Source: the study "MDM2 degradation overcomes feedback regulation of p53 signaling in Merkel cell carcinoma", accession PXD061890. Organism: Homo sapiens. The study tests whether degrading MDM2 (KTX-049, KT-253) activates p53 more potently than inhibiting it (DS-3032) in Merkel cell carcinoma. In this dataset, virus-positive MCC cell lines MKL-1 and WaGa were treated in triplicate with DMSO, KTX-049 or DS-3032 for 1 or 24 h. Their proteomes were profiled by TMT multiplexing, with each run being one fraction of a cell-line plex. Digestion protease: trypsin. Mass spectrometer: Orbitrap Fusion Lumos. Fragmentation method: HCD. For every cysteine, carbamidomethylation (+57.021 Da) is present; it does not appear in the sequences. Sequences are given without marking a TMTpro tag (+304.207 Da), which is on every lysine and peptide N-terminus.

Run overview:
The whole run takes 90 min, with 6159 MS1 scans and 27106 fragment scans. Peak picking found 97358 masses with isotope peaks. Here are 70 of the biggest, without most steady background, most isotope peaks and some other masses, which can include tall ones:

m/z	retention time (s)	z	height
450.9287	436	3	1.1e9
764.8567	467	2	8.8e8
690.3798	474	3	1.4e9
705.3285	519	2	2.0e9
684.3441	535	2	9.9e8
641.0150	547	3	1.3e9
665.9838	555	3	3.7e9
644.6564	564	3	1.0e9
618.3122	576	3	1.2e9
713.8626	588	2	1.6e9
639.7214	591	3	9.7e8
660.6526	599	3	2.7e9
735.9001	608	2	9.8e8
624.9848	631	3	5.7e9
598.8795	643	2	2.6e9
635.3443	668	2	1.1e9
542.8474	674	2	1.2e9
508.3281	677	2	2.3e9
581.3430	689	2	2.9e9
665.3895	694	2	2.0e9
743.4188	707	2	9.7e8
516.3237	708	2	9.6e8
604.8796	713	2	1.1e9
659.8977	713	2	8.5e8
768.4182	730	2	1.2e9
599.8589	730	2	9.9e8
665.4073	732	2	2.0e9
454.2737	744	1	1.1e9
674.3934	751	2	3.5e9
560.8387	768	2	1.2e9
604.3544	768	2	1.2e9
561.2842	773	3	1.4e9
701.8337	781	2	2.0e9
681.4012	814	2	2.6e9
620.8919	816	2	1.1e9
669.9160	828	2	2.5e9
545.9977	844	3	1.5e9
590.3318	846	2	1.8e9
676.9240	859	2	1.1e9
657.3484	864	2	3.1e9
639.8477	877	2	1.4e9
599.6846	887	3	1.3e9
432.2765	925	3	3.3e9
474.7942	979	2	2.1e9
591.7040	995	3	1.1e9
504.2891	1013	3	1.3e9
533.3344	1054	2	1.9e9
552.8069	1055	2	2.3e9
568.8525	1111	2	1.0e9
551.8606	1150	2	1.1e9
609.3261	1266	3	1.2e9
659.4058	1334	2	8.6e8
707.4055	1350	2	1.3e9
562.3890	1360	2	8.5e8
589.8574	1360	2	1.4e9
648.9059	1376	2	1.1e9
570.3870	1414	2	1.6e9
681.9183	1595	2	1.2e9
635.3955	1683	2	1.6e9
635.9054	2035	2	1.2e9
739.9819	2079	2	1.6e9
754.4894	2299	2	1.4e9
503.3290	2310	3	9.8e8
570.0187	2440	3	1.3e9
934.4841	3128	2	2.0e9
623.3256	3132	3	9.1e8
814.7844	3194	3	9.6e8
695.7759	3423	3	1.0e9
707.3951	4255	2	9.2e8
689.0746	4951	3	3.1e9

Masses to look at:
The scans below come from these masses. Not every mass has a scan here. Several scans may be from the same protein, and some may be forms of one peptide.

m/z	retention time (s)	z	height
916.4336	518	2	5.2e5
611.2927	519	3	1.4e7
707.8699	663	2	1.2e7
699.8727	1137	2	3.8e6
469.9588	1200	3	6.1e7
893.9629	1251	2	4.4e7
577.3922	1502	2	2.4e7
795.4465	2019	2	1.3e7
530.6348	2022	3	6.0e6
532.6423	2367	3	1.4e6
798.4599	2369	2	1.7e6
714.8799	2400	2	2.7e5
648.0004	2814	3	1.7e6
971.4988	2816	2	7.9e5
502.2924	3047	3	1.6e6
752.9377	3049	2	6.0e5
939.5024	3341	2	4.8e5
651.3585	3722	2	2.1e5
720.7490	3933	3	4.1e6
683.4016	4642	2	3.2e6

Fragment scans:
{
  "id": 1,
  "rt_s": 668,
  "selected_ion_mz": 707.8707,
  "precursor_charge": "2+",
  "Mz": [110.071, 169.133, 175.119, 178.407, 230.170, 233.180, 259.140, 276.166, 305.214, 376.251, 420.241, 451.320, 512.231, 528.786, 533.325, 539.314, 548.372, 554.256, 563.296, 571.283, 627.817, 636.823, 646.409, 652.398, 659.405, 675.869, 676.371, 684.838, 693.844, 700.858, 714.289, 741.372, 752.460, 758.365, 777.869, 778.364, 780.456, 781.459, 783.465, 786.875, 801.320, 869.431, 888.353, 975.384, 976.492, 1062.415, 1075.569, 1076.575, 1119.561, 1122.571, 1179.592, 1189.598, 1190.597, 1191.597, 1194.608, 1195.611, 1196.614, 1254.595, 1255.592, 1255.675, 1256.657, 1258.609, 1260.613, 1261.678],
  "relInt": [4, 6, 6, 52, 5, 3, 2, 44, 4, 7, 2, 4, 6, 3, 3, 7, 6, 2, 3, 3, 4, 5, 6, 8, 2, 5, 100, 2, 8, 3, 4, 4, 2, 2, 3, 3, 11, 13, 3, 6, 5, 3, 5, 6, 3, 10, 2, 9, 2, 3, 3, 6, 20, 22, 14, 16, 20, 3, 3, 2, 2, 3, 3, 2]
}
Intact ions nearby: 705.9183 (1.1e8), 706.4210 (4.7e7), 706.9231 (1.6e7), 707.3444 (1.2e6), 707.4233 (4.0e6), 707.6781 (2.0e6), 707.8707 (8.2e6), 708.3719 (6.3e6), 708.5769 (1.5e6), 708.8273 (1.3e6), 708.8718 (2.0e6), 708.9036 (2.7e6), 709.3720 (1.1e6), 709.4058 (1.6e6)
Peptide: AYLQPM[Oxidation]DTR - almost certain
Matched peaks: 175.119 y1 | 259.140 y2-NH3 | 276.166 y2 | 305.214 cleaved tag | 376.251 b1 | 539.314 b2 | 571.283 y5-CH4SO | 652.398 b3 | 675.869 p-CH4SO++ | 752.460 a4 | 780.456 b4 | 1075.569 b7-CH4SO

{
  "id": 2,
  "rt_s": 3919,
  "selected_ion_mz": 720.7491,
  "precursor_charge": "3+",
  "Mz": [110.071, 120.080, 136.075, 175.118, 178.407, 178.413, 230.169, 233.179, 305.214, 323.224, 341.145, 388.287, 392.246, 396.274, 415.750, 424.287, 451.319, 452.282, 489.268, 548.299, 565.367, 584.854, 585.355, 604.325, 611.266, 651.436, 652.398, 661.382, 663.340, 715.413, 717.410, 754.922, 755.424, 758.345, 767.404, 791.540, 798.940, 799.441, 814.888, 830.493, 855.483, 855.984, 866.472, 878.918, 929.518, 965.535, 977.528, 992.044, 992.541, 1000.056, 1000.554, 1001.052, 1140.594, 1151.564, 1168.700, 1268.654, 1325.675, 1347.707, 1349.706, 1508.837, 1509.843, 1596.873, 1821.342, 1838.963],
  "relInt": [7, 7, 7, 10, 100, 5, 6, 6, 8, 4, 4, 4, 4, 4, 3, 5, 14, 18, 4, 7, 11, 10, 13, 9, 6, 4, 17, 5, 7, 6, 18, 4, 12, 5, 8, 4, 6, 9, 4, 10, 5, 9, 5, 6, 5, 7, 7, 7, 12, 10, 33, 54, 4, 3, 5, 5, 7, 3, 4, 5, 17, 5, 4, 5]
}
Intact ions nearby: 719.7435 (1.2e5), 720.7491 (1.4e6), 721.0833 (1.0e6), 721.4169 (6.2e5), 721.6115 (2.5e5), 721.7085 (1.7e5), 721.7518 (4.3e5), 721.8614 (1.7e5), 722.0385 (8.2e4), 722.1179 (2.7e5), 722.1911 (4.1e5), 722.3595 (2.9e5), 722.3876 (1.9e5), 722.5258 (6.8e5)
Peptide: FLSPQDTFEALKR - almost certain
Matched peaks: 120.080 imm. F | 175.118 y1 | 305.214 cleaved tag | 396.274 y4++ | 424.287 a1 | 452.282 b1 | 565.367 b2 | 584.854 y7++ | 585.355 y7++ M+1 | 652.398 b3 | 754.922 y10++ | 791.540 y4 | 992.541 b6 | 1168.700 y7 | 1508.837 y10

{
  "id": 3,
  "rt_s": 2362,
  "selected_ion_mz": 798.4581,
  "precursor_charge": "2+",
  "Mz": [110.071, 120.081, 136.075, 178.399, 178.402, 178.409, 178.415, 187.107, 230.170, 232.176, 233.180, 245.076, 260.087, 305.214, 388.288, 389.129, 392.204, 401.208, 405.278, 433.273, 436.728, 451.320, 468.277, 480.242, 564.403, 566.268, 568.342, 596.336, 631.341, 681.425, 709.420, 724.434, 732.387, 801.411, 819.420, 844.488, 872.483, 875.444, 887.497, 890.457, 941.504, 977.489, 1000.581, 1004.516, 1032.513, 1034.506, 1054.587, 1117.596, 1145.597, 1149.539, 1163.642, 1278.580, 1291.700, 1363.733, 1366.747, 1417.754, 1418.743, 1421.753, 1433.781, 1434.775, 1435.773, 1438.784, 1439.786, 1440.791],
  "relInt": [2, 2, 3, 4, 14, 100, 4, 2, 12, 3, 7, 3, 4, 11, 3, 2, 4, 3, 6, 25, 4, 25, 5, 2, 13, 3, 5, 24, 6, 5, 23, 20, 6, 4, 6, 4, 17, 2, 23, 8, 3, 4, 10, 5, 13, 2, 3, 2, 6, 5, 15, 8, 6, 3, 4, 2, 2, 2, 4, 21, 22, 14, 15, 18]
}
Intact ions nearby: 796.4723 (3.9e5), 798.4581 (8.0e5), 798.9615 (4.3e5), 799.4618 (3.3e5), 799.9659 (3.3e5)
Peptide: QYLYCLK - almost certain
Matched peaks: 136.075 imm. Y | 305.214 cleaved tag | 405.278 a1 | 433.273 b1 | 451.320 y1 | 564.403 y2 | 568.342 a2 | 596.336 b2 | 681.425 a3 | 709.420 b3 | 724.434 y3 | 844.488 a4 | 872.483 b4 | 887.497 y4 | 1000.581 y5 | 1004.516 a5 | 1032.513 b5 | 1117.596 a6 | 1145.597 b6 | 1163.642 y6

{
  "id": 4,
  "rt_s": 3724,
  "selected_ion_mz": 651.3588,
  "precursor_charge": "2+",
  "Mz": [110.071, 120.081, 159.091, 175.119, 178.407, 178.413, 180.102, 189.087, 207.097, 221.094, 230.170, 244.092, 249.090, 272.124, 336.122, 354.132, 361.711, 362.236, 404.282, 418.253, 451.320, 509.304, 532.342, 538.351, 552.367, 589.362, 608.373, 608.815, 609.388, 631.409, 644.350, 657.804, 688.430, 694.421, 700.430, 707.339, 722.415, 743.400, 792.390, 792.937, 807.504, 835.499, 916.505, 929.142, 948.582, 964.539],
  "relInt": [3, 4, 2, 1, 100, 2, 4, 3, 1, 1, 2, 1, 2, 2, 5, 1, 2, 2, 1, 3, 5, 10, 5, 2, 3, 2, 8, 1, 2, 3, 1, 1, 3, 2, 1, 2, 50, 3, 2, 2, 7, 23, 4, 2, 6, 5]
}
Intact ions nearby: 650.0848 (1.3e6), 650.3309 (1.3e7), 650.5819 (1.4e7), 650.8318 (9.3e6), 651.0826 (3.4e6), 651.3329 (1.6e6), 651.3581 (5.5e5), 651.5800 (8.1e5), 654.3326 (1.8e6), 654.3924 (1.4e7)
Peptide: GFVNILM[Oxidation]TS - almost certain
Matched peaks: 120.081 imm. F | 189.087 y2-H2O | 207.097 y2 | 336.122 y3-H2O | 354.132 y3 | 362.236 b1 | 509.304 b2 | 608.373 b3 | 694.421 a4 | 722.415 b4 | 807.504 a5 | 835.499 b5 | 948.582 b6

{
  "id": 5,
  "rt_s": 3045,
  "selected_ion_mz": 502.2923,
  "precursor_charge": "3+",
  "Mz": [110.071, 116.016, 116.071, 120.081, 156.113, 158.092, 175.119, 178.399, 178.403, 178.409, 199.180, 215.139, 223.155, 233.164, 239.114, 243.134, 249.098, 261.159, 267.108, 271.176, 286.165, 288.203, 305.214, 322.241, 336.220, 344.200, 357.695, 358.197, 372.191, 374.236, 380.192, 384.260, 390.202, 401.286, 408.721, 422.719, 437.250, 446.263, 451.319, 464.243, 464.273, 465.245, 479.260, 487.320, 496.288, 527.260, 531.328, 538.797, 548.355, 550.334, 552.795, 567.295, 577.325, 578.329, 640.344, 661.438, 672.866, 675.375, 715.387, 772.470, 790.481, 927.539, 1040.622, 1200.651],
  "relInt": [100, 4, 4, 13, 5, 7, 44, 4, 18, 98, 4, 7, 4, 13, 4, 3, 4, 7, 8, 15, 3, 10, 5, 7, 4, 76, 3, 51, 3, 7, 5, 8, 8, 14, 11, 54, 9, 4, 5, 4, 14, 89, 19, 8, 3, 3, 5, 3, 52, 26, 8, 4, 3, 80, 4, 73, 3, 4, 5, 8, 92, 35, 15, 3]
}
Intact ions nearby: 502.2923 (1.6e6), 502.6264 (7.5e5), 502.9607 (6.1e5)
Peptide: CLHEIFLLR - almost certain
Matched peaks: 110.071 imm. H | 120.081 imm. F | 158.092 y1-NH3 | 175.119 y1 | 215.139 internal EI-CO | 233.164 internal IF-CO | 239.114 internal HE-CO | 243.134 internal EI | 249.098 internal HE-H2O | 261.159 internal IF | 267.108 internal HE | 271.176 y2-NH3 | 288.203 y2 | 305.214 cleaved tag | 358.197 b3++ | 372.191 internal EIF-H2O | 380.192 internal LHE | 384.260 y3-NH3 | 390.202 internal EIF | 401.286 y3 | 422.719 b4++ | 437.250 a1 | 464.273 y7++ | 465.245 b1 | 479.260 b5++ | 496.288 p-H2O+++ | 527.260 internal HEIF | 531.328 y4-NH3 | 548.355 y4 | 550.334 a2 | 552.795 b6++ | 578.329 b2 | 661.438 y5 | 715.387 b3 | 772.470 y6-H2O | 790.481 y6 | 927.539 y7 | 1040.622 y8

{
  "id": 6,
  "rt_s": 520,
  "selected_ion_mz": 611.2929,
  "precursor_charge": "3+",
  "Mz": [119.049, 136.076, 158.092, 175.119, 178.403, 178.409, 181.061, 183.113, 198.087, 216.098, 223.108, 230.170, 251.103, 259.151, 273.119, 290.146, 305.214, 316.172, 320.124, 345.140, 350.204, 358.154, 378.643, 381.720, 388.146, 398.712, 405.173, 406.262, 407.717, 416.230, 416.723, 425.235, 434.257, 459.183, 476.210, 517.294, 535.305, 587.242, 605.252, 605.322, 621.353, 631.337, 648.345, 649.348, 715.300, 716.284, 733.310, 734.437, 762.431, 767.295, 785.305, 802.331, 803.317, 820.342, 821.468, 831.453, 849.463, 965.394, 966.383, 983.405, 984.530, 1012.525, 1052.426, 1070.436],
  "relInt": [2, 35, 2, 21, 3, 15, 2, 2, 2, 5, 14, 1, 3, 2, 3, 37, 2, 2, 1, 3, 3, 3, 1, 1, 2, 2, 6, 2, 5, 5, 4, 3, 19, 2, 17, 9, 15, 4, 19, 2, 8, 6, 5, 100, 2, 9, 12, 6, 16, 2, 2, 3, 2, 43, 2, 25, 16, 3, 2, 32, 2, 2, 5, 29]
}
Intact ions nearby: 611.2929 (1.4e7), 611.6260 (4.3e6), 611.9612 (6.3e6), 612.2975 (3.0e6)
Peptide: ETNISYSQEADDR - almost certain
Matched peaks: 136.076 imm. Y | 158.092 y1-NH3 | 175.119 y1 | 198.087 internal TN-H2O | 216.098 internal TN | 223.108 internal SY-CO | 251.103 internal SY | 273.119 y2-NH3 | 290.146 y2 | 305.214 cleaved tag | 345.140 internal SQE | 358.154 y6-H2O++ | 388.146 y3-NH3 | 405.173 y3 | 406.262 a1 | 434.257 b1 | 459.183 y4-NH3 | 476.210 y4 | 517.294 b2-H2O | 535.305 b2 | 587.242 y5-H2O | 605.252 y5 | 621.353 a3 | 631.337 b3-H2O | 649.348 b3 | 715.300 y6-H2O | 716.284 y6-NH3 | 733.310 y6 | 734.437 a4 | 762.431 b4 | 802.331 y7-H2O | 803.317 y7-NH3 | 820.342 y7 | 821.468 a5 | 831.453 b5-H2O | 849.463 b5 | 965.394 y8-H2O | 966.383 y8-NH3 | 983.405 y8 | 984.530 a6 | 1012.525 b6 | 1052.426 y9-H2O | 1070.436 y9

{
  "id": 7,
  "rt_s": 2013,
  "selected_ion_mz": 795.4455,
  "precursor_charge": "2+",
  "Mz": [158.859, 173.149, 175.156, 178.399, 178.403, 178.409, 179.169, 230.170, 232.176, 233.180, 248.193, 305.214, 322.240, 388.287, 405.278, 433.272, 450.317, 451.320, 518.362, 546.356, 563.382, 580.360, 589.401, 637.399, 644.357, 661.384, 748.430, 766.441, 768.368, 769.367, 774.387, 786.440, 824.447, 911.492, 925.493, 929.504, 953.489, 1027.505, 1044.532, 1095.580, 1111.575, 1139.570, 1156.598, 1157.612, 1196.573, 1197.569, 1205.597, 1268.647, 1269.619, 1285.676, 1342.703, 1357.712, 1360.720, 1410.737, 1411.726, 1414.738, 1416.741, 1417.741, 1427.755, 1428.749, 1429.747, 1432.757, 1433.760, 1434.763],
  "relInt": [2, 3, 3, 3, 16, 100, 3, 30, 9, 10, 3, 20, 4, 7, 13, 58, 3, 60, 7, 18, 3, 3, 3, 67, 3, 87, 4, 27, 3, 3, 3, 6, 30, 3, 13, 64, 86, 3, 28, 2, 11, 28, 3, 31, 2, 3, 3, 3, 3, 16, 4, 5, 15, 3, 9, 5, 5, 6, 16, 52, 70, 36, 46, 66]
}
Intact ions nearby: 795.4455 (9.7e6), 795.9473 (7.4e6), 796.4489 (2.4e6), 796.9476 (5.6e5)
Peptide: QLDYEWK - almost certain
Matched peaks: 305.214 cleaved tag | 405.278 a1 | 433.272 b1 | 451.320 y1 | 518.362 a2 | 546.356 b2 | 637.399 y2 | 644.357 b3-NH3 | 661.384 b3 | 748.430 y3-H2O | 766.441 y3 | 786.440 p-H2O++ | 824.447 b4 | 911.492 y4-H2O | 925.493 a5 | 929.504 y4 | 953.489 b5 | 1027.505 y5-NH3 | 1044.532 y5 | 1111.575 a6 | 1139.570 b6 | 1157.612 y6

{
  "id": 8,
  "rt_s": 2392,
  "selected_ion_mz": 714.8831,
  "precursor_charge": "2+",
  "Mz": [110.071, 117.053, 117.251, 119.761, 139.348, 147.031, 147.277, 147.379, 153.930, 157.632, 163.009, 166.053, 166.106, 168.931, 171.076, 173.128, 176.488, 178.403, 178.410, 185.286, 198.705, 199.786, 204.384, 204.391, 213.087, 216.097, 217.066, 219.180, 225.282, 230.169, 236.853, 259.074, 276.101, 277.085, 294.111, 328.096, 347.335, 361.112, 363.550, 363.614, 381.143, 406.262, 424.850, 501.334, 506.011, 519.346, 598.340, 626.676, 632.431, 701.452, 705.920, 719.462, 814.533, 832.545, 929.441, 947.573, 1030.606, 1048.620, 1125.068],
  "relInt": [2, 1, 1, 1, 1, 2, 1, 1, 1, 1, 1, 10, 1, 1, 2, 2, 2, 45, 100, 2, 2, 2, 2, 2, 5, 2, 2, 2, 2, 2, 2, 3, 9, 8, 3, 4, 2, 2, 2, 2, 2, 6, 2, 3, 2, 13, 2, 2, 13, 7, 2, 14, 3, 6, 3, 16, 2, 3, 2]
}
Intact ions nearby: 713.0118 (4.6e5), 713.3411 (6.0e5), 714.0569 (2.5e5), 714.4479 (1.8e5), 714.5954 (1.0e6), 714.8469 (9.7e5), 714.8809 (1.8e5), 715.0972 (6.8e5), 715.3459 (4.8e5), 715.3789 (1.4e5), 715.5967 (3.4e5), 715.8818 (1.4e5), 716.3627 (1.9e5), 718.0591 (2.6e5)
Peptide: TIISLDTSQM[Oxidation] - almost certain
Matched peaks: 166.053 y1 | 276.101 y2-H2O | 277.085 y2-NH3 | 294.111 y2 | 381.143 y3 | 406.262 b1 | 501.334 b2-H2O | 519.346 b2 | 632.431 b3 | 701.452 b4-H2O | 719.462 b4 | 814.533 b5-H2O | 832.545 b5 | 947.573 b6 | 1030.606 b7-H2O | 1048.620 b7

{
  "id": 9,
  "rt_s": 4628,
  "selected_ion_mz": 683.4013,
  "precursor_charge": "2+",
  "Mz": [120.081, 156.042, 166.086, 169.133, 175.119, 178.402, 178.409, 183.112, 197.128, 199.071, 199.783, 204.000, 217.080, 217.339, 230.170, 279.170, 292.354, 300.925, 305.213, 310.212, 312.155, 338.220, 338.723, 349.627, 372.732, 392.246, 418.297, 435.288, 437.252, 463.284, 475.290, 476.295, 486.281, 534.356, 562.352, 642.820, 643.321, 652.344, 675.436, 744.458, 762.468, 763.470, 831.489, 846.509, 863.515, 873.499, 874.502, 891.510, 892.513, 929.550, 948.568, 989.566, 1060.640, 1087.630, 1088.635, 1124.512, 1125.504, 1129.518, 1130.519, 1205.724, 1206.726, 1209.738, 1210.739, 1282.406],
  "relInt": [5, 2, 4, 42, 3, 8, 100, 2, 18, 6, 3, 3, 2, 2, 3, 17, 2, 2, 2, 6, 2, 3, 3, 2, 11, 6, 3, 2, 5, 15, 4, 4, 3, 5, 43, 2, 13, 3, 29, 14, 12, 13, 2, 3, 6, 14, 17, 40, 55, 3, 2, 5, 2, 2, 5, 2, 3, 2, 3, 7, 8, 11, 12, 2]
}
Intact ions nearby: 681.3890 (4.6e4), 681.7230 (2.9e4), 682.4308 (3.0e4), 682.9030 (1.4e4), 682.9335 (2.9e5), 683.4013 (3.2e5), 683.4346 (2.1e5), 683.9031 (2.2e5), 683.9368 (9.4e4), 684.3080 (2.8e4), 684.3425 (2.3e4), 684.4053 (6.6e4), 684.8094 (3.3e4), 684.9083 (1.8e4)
Peptide: SAVLSEPVLF - almost certain
Matched peaks: 120.081 imm. F | 166.086 y1 | 279.170 y2 | 305.213 cleaved tag | 310.212 internal PVL | 392.246 b1 | 435.288 a2 | 463.284 b2 | 475.290 y4 | 534.356 a3 | 562.352 b3 | 675.436 b4 | 744.458 b5-H2O | 762.468 b5 | 863.515 a6 | 873.499 b6-H2O | 891.510 b6 | 1087.630 b8

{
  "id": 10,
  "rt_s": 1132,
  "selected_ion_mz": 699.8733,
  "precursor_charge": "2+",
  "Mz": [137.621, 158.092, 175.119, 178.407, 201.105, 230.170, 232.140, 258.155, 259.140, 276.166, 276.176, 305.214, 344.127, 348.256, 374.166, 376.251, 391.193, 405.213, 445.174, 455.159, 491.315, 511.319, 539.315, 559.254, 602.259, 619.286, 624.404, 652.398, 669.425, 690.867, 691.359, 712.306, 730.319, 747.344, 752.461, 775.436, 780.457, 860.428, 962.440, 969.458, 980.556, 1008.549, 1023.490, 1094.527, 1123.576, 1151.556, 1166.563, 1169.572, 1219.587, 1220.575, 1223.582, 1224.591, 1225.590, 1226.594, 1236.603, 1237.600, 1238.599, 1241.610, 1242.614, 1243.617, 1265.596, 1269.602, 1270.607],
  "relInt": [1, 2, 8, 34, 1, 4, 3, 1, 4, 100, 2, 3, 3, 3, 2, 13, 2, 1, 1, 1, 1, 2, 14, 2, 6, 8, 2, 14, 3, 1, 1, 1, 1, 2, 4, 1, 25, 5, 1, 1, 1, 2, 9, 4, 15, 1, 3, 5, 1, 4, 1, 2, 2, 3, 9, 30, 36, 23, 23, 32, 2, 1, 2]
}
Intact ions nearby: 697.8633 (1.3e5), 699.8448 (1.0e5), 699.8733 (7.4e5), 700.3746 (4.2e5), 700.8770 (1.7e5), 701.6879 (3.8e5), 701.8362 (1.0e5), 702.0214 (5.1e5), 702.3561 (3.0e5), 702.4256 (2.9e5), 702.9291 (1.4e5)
Against scan 1, the neutral mass is about 15.99 Da lighter. Shared peaks include scan 1's b1, b2, b3, b4, y1 and y2.
Peptide: AYLQPMDTR - almost certain
Matched peaks: 158.092 y1-NH3 | 175.119 y1 | 258.155 y2-H2O | 259.140 y2-NH3 | 276.166 y2 | 305.214 cleaved tag | 344.127 internal PMD | 348.256 a1 | 374.166 y3-NH3 | 376.251 b1 | 391.193 y3 | 405.213 internal YLQ | 445.174 internal PMDT | 511.319 a2 | 539.315 b2 | 602.259 y5-NH3 | 619.286 y5 | 624.404 a3 | 652.398 b3 | 690.867 p-H2O++ | 691.359 p-NH3++ | 730.319 y6-NH3 | 747.344 y6 | 752.461 a4 | 780.457 b4 | 860.428 y7 | 980.556 a6 | 1008.549 b6 | 1023.490 y8 | 1123.576 b7

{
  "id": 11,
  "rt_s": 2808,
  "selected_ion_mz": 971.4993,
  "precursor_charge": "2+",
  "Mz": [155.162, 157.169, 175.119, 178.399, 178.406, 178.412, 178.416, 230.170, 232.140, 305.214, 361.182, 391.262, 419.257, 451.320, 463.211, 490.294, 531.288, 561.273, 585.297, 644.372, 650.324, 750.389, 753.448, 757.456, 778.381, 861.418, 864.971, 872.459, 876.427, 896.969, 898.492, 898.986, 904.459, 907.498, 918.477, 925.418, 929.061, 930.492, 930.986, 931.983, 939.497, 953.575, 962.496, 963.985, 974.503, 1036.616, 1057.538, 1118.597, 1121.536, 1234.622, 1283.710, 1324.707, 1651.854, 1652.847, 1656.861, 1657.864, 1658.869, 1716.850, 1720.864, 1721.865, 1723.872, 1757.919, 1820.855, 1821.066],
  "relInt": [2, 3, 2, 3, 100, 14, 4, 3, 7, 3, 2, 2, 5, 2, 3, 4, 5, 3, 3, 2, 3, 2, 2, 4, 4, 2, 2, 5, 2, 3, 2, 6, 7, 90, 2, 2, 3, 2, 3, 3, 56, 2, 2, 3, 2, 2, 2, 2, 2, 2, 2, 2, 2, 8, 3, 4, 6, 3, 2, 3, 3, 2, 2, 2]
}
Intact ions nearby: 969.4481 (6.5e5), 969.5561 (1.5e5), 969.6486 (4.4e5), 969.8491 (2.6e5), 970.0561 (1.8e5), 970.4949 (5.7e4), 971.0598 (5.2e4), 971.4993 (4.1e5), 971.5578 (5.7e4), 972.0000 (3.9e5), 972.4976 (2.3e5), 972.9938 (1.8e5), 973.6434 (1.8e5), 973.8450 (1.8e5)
Peptide: NACQM[Oxidation]LM[Oxidation]ILGLEGR - highly likely
Matched peaks: 175.119 y1 | 232.140 y2 | 305.214 cleaved tag | 361.182 y3 | 391.262 a1 | 419.257 b1 | 490.294 b2 | 531.288 y5 | 644.372 y6 | 650.324 b3 | 750.389 a4 | 757.456 y7 | 778.381 b4 | 861.418 b5-CH4SO | 925.418 b5 | 939.497 p-CH4SO++ | 953.575 y9-CH4SO | 962.496 p-H2O++ | 974.503 b6-CH4SO | 1121.536 b7-CH4SO | 1234.622 b8-CH4SO

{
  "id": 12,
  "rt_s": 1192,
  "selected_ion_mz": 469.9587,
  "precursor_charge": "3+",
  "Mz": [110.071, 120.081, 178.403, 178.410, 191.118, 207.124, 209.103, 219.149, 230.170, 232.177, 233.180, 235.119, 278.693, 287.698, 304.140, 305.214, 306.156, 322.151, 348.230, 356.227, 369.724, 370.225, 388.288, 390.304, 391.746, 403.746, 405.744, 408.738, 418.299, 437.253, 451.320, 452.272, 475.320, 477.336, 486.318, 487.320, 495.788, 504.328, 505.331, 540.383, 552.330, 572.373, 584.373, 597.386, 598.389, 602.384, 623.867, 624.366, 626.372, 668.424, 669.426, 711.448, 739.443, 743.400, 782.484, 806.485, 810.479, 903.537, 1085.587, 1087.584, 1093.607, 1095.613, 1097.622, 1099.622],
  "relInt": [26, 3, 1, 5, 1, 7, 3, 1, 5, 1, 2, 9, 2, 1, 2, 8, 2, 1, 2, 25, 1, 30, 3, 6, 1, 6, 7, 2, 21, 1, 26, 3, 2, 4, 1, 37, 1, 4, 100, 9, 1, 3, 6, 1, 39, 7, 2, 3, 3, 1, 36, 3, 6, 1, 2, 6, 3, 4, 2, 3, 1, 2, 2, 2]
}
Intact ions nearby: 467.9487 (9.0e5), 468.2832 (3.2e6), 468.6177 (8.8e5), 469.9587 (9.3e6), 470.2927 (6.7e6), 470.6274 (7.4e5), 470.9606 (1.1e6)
Peptide: LSPHAFK - almost certain
Matched peaks: 110.071 imm. H | 120.081 imm. F | 207.124 internal PH-CO | 209.103 internal HA | 235.119 internal PH | 304.140 internal SPH-H2O | 305.214 cleaved tag | 306.156 internal PHA | 322.151 internal SPH | 370.225 b4++ | 390.304 a1 | 403.746 y4++ | 405.744 b5++ | 418.299 b1 | 451.320 y1 | 452.272 y5++ | 477.336 a2 | 487.320 b2-H2O | 495.788 y6++ | 505.331 b2 | 584.373 b3-H2O | 598.389 y2 | 602.384 b3 | 669.426 y3 | 711.448 a4 | 739.443 b4 | 782.484 a5 | 806.485 y4 | 810.479 b5 | 903.537 y5

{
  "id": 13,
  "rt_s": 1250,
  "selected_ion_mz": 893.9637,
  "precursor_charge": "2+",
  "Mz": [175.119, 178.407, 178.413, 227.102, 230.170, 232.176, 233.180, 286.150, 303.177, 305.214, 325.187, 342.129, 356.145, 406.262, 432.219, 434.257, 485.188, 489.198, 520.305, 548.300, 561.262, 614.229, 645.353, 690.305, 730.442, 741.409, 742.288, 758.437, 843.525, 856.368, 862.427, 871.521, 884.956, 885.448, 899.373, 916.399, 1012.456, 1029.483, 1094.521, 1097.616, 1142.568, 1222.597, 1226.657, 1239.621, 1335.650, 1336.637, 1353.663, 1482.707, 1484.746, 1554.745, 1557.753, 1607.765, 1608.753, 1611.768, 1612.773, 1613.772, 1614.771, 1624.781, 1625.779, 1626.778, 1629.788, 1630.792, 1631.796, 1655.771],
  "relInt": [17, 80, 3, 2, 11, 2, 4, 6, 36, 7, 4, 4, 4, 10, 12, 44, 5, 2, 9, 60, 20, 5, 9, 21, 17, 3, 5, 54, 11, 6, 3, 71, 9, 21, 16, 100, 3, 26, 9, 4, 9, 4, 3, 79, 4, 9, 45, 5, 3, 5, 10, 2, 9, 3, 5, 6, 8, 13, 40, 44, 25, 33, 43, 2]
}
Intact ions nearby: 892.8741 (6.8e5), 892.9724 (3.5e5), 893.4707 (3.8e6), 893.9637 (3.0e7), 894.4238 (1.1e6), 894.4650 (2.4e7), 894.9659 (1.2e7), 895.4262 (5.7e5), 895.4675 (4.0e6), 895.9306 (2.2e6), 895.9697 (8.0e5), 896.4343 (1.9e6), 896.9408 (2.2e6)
Peptide: ENPLLPEEEEQR - almost certain
Matched peaks: 175.119 y1 | 227.102 internal PE | 286.150 y2-NH3 | 303.177 y2 | 305.214 cleaved tag | 325.187 internal NPL | 356.145 internal PEE | 406.262 a1 | 432.219 y3 | 434.257 b1 | 485.188 internal PEEE | 520.305 a2 | 548.300 b2 | 561.262 y4 | 614.229 internal PEEEE | 645.353 b3 | 690.305 y5 | 730.442 a4 | 741.409 b4-NH3 | 742.288 internal PEEEEQ | 758.437 b4 | 843.525 a5 | 871.521 b5 | 884.956 p-H2O++ | 885.448 p-NH3++ | 899.373 y7-NH3 | 916.399 y7 | 1012.456 y8-NH3 | 1029.483 y8 | 1097.616 b7 | 1142.568 y9 | 1222.597 y10-NH3 | 1226.657 b8 | 1239.621 y10 | 1335.650 y11-H2O | 1336.637 y11-NH3 | 1353.663 y11 | 1484.746 b10

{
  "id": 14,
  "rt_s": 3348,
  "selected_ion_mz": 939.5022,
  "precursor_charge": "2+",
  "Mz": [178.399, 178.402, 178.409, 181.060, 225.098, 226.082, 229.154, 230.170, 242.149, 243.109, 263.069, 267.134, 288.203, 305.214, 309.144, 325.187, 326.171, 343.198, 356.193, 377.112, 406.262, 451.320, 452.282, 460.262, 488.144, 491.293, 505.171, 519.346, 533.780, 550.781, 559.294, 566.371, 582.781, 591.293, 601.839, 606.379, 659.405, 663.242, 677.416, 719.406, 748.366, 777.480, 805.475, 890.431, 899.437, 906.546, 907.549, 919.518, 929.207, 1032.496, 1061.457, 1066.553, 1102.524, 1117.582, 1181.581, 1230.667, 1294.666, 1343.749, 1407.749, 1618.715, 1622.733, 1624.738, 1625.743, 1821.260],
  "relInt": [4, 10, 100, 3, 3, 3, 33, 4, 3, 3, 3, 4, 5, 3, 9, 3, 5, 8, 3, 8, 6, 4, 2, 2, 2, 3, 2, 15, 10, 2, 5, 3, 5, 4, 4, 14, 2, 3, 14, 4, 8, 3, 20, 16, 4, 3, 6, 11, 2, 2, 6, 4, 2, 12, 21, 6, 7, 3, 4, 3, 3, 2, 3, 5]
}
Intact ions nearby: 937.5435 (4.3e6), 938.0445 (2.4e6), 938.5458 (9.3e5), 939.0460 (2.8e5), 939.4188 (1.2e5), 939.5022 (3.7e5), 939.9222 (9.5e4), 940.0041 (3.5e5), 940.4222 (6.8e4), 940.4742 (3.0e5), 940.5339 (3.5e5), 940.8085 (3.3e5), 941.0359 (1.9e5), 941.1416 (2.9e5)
Peptide: TISAQNM[Oxidation]DILQNPL - almost certain
Matched peaks: 229.154 y2 | 305.214 cleaved tag | 325.187 y3-H2O | 326.171 y3-NH3 | 343.198 y3 | 356.193 internal LQN | 377.112 internal NM[Oxidation]D | 406.262 b1 | 505.171 internal QNM[Oxidation]D | 519.346 b2 | 606.379 b3 | 659.405 b4-H2O | 677.416 b4 | 777.480 a5 | 805.475 b5 | 919.518 b6 | 1066.553 b7 | 1117.582 b8-CH4SO | 1181.581 b8 | 1230.667 b9-CH4SO | 1294.666 b9 | 1343.749 b10-CH4SO | 1407.749 b10

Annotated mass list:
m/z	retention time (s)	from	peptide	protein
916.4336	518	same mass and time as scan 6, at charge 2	ETNISYSQEADDR	AGPS
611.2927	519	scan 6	ETNISYSQEADDR	AGPS
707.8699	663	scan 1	AYLQPM[Oxidation]DTR	TRAPPC13
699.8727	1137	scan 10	AYLQPMDTR	TRAPPC13
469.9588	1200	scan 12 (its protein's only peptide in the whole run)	LSPHAFK	TGOLN2 (rests on one peptide)
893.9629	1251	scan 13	ENPLLPEEEEQR	EIF4G2
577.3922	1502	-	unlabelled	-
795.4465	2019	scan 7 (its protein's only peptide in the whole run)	QLDYEWK	PRKAA1 (rests on one peptide)
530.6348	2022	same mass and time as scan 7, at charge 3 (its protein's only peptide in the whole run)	QLDYEWK	PRKAA1 (rests on one peptide)
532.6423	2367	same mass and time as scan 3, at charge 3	QYLYCLK	TRAPPC13
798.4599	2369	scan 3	QYLYCLK	TRAPPC13
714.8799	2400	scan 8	TIISLDTSQM[Oxidation]	AGPS
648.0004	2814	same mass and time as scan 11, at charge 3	NACQM[Oxidation]LM[Oxidation]ILGLEGR	CUL3
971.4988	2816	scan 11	NACQM[Oxidation]LM[Oxidation]ILGLEGR	CUL3
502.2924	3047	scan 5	CLHEIFLLR	AGPS
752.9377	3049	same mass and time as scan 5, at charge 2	CLHEIFLLR	AGPS
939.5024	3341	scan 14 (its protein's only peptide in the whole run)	TISAQNM[Oxidation]DILQNPL	NAGA (rests on one peptide)
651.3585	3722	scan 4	GFVNILM[Oxidation]TS	EIF4G2
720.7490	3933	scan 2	FLSPQDTFEALKR	RBM12
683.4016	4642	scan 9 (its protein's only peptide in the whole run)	SAVLSEPVLF	FAHD1 (rests on one peptide)

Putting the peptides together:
- Scans 1, 3 and 10: 2 peptides of Trafficking protein particle complex subunit 13 (TRAPPC13, A5PLN9). These scans cover residues 241-256 of its 417 residues.
- Scans 4 and 13: 2 peptides of Eukaryotic translation initiation factor 4 gamma 2 (EIF4G2, P78344). These scans cover residues 189-200 and 767-775 of its 907 residues.
- Scans 5, 6 and 8: 3 peptides of Alkyldihydroxyacetonephosphate synthase, peroxisomal (AGPS, O00116). These scans cover residues 170-182, 190-198 and 254-263 of its 658 residues.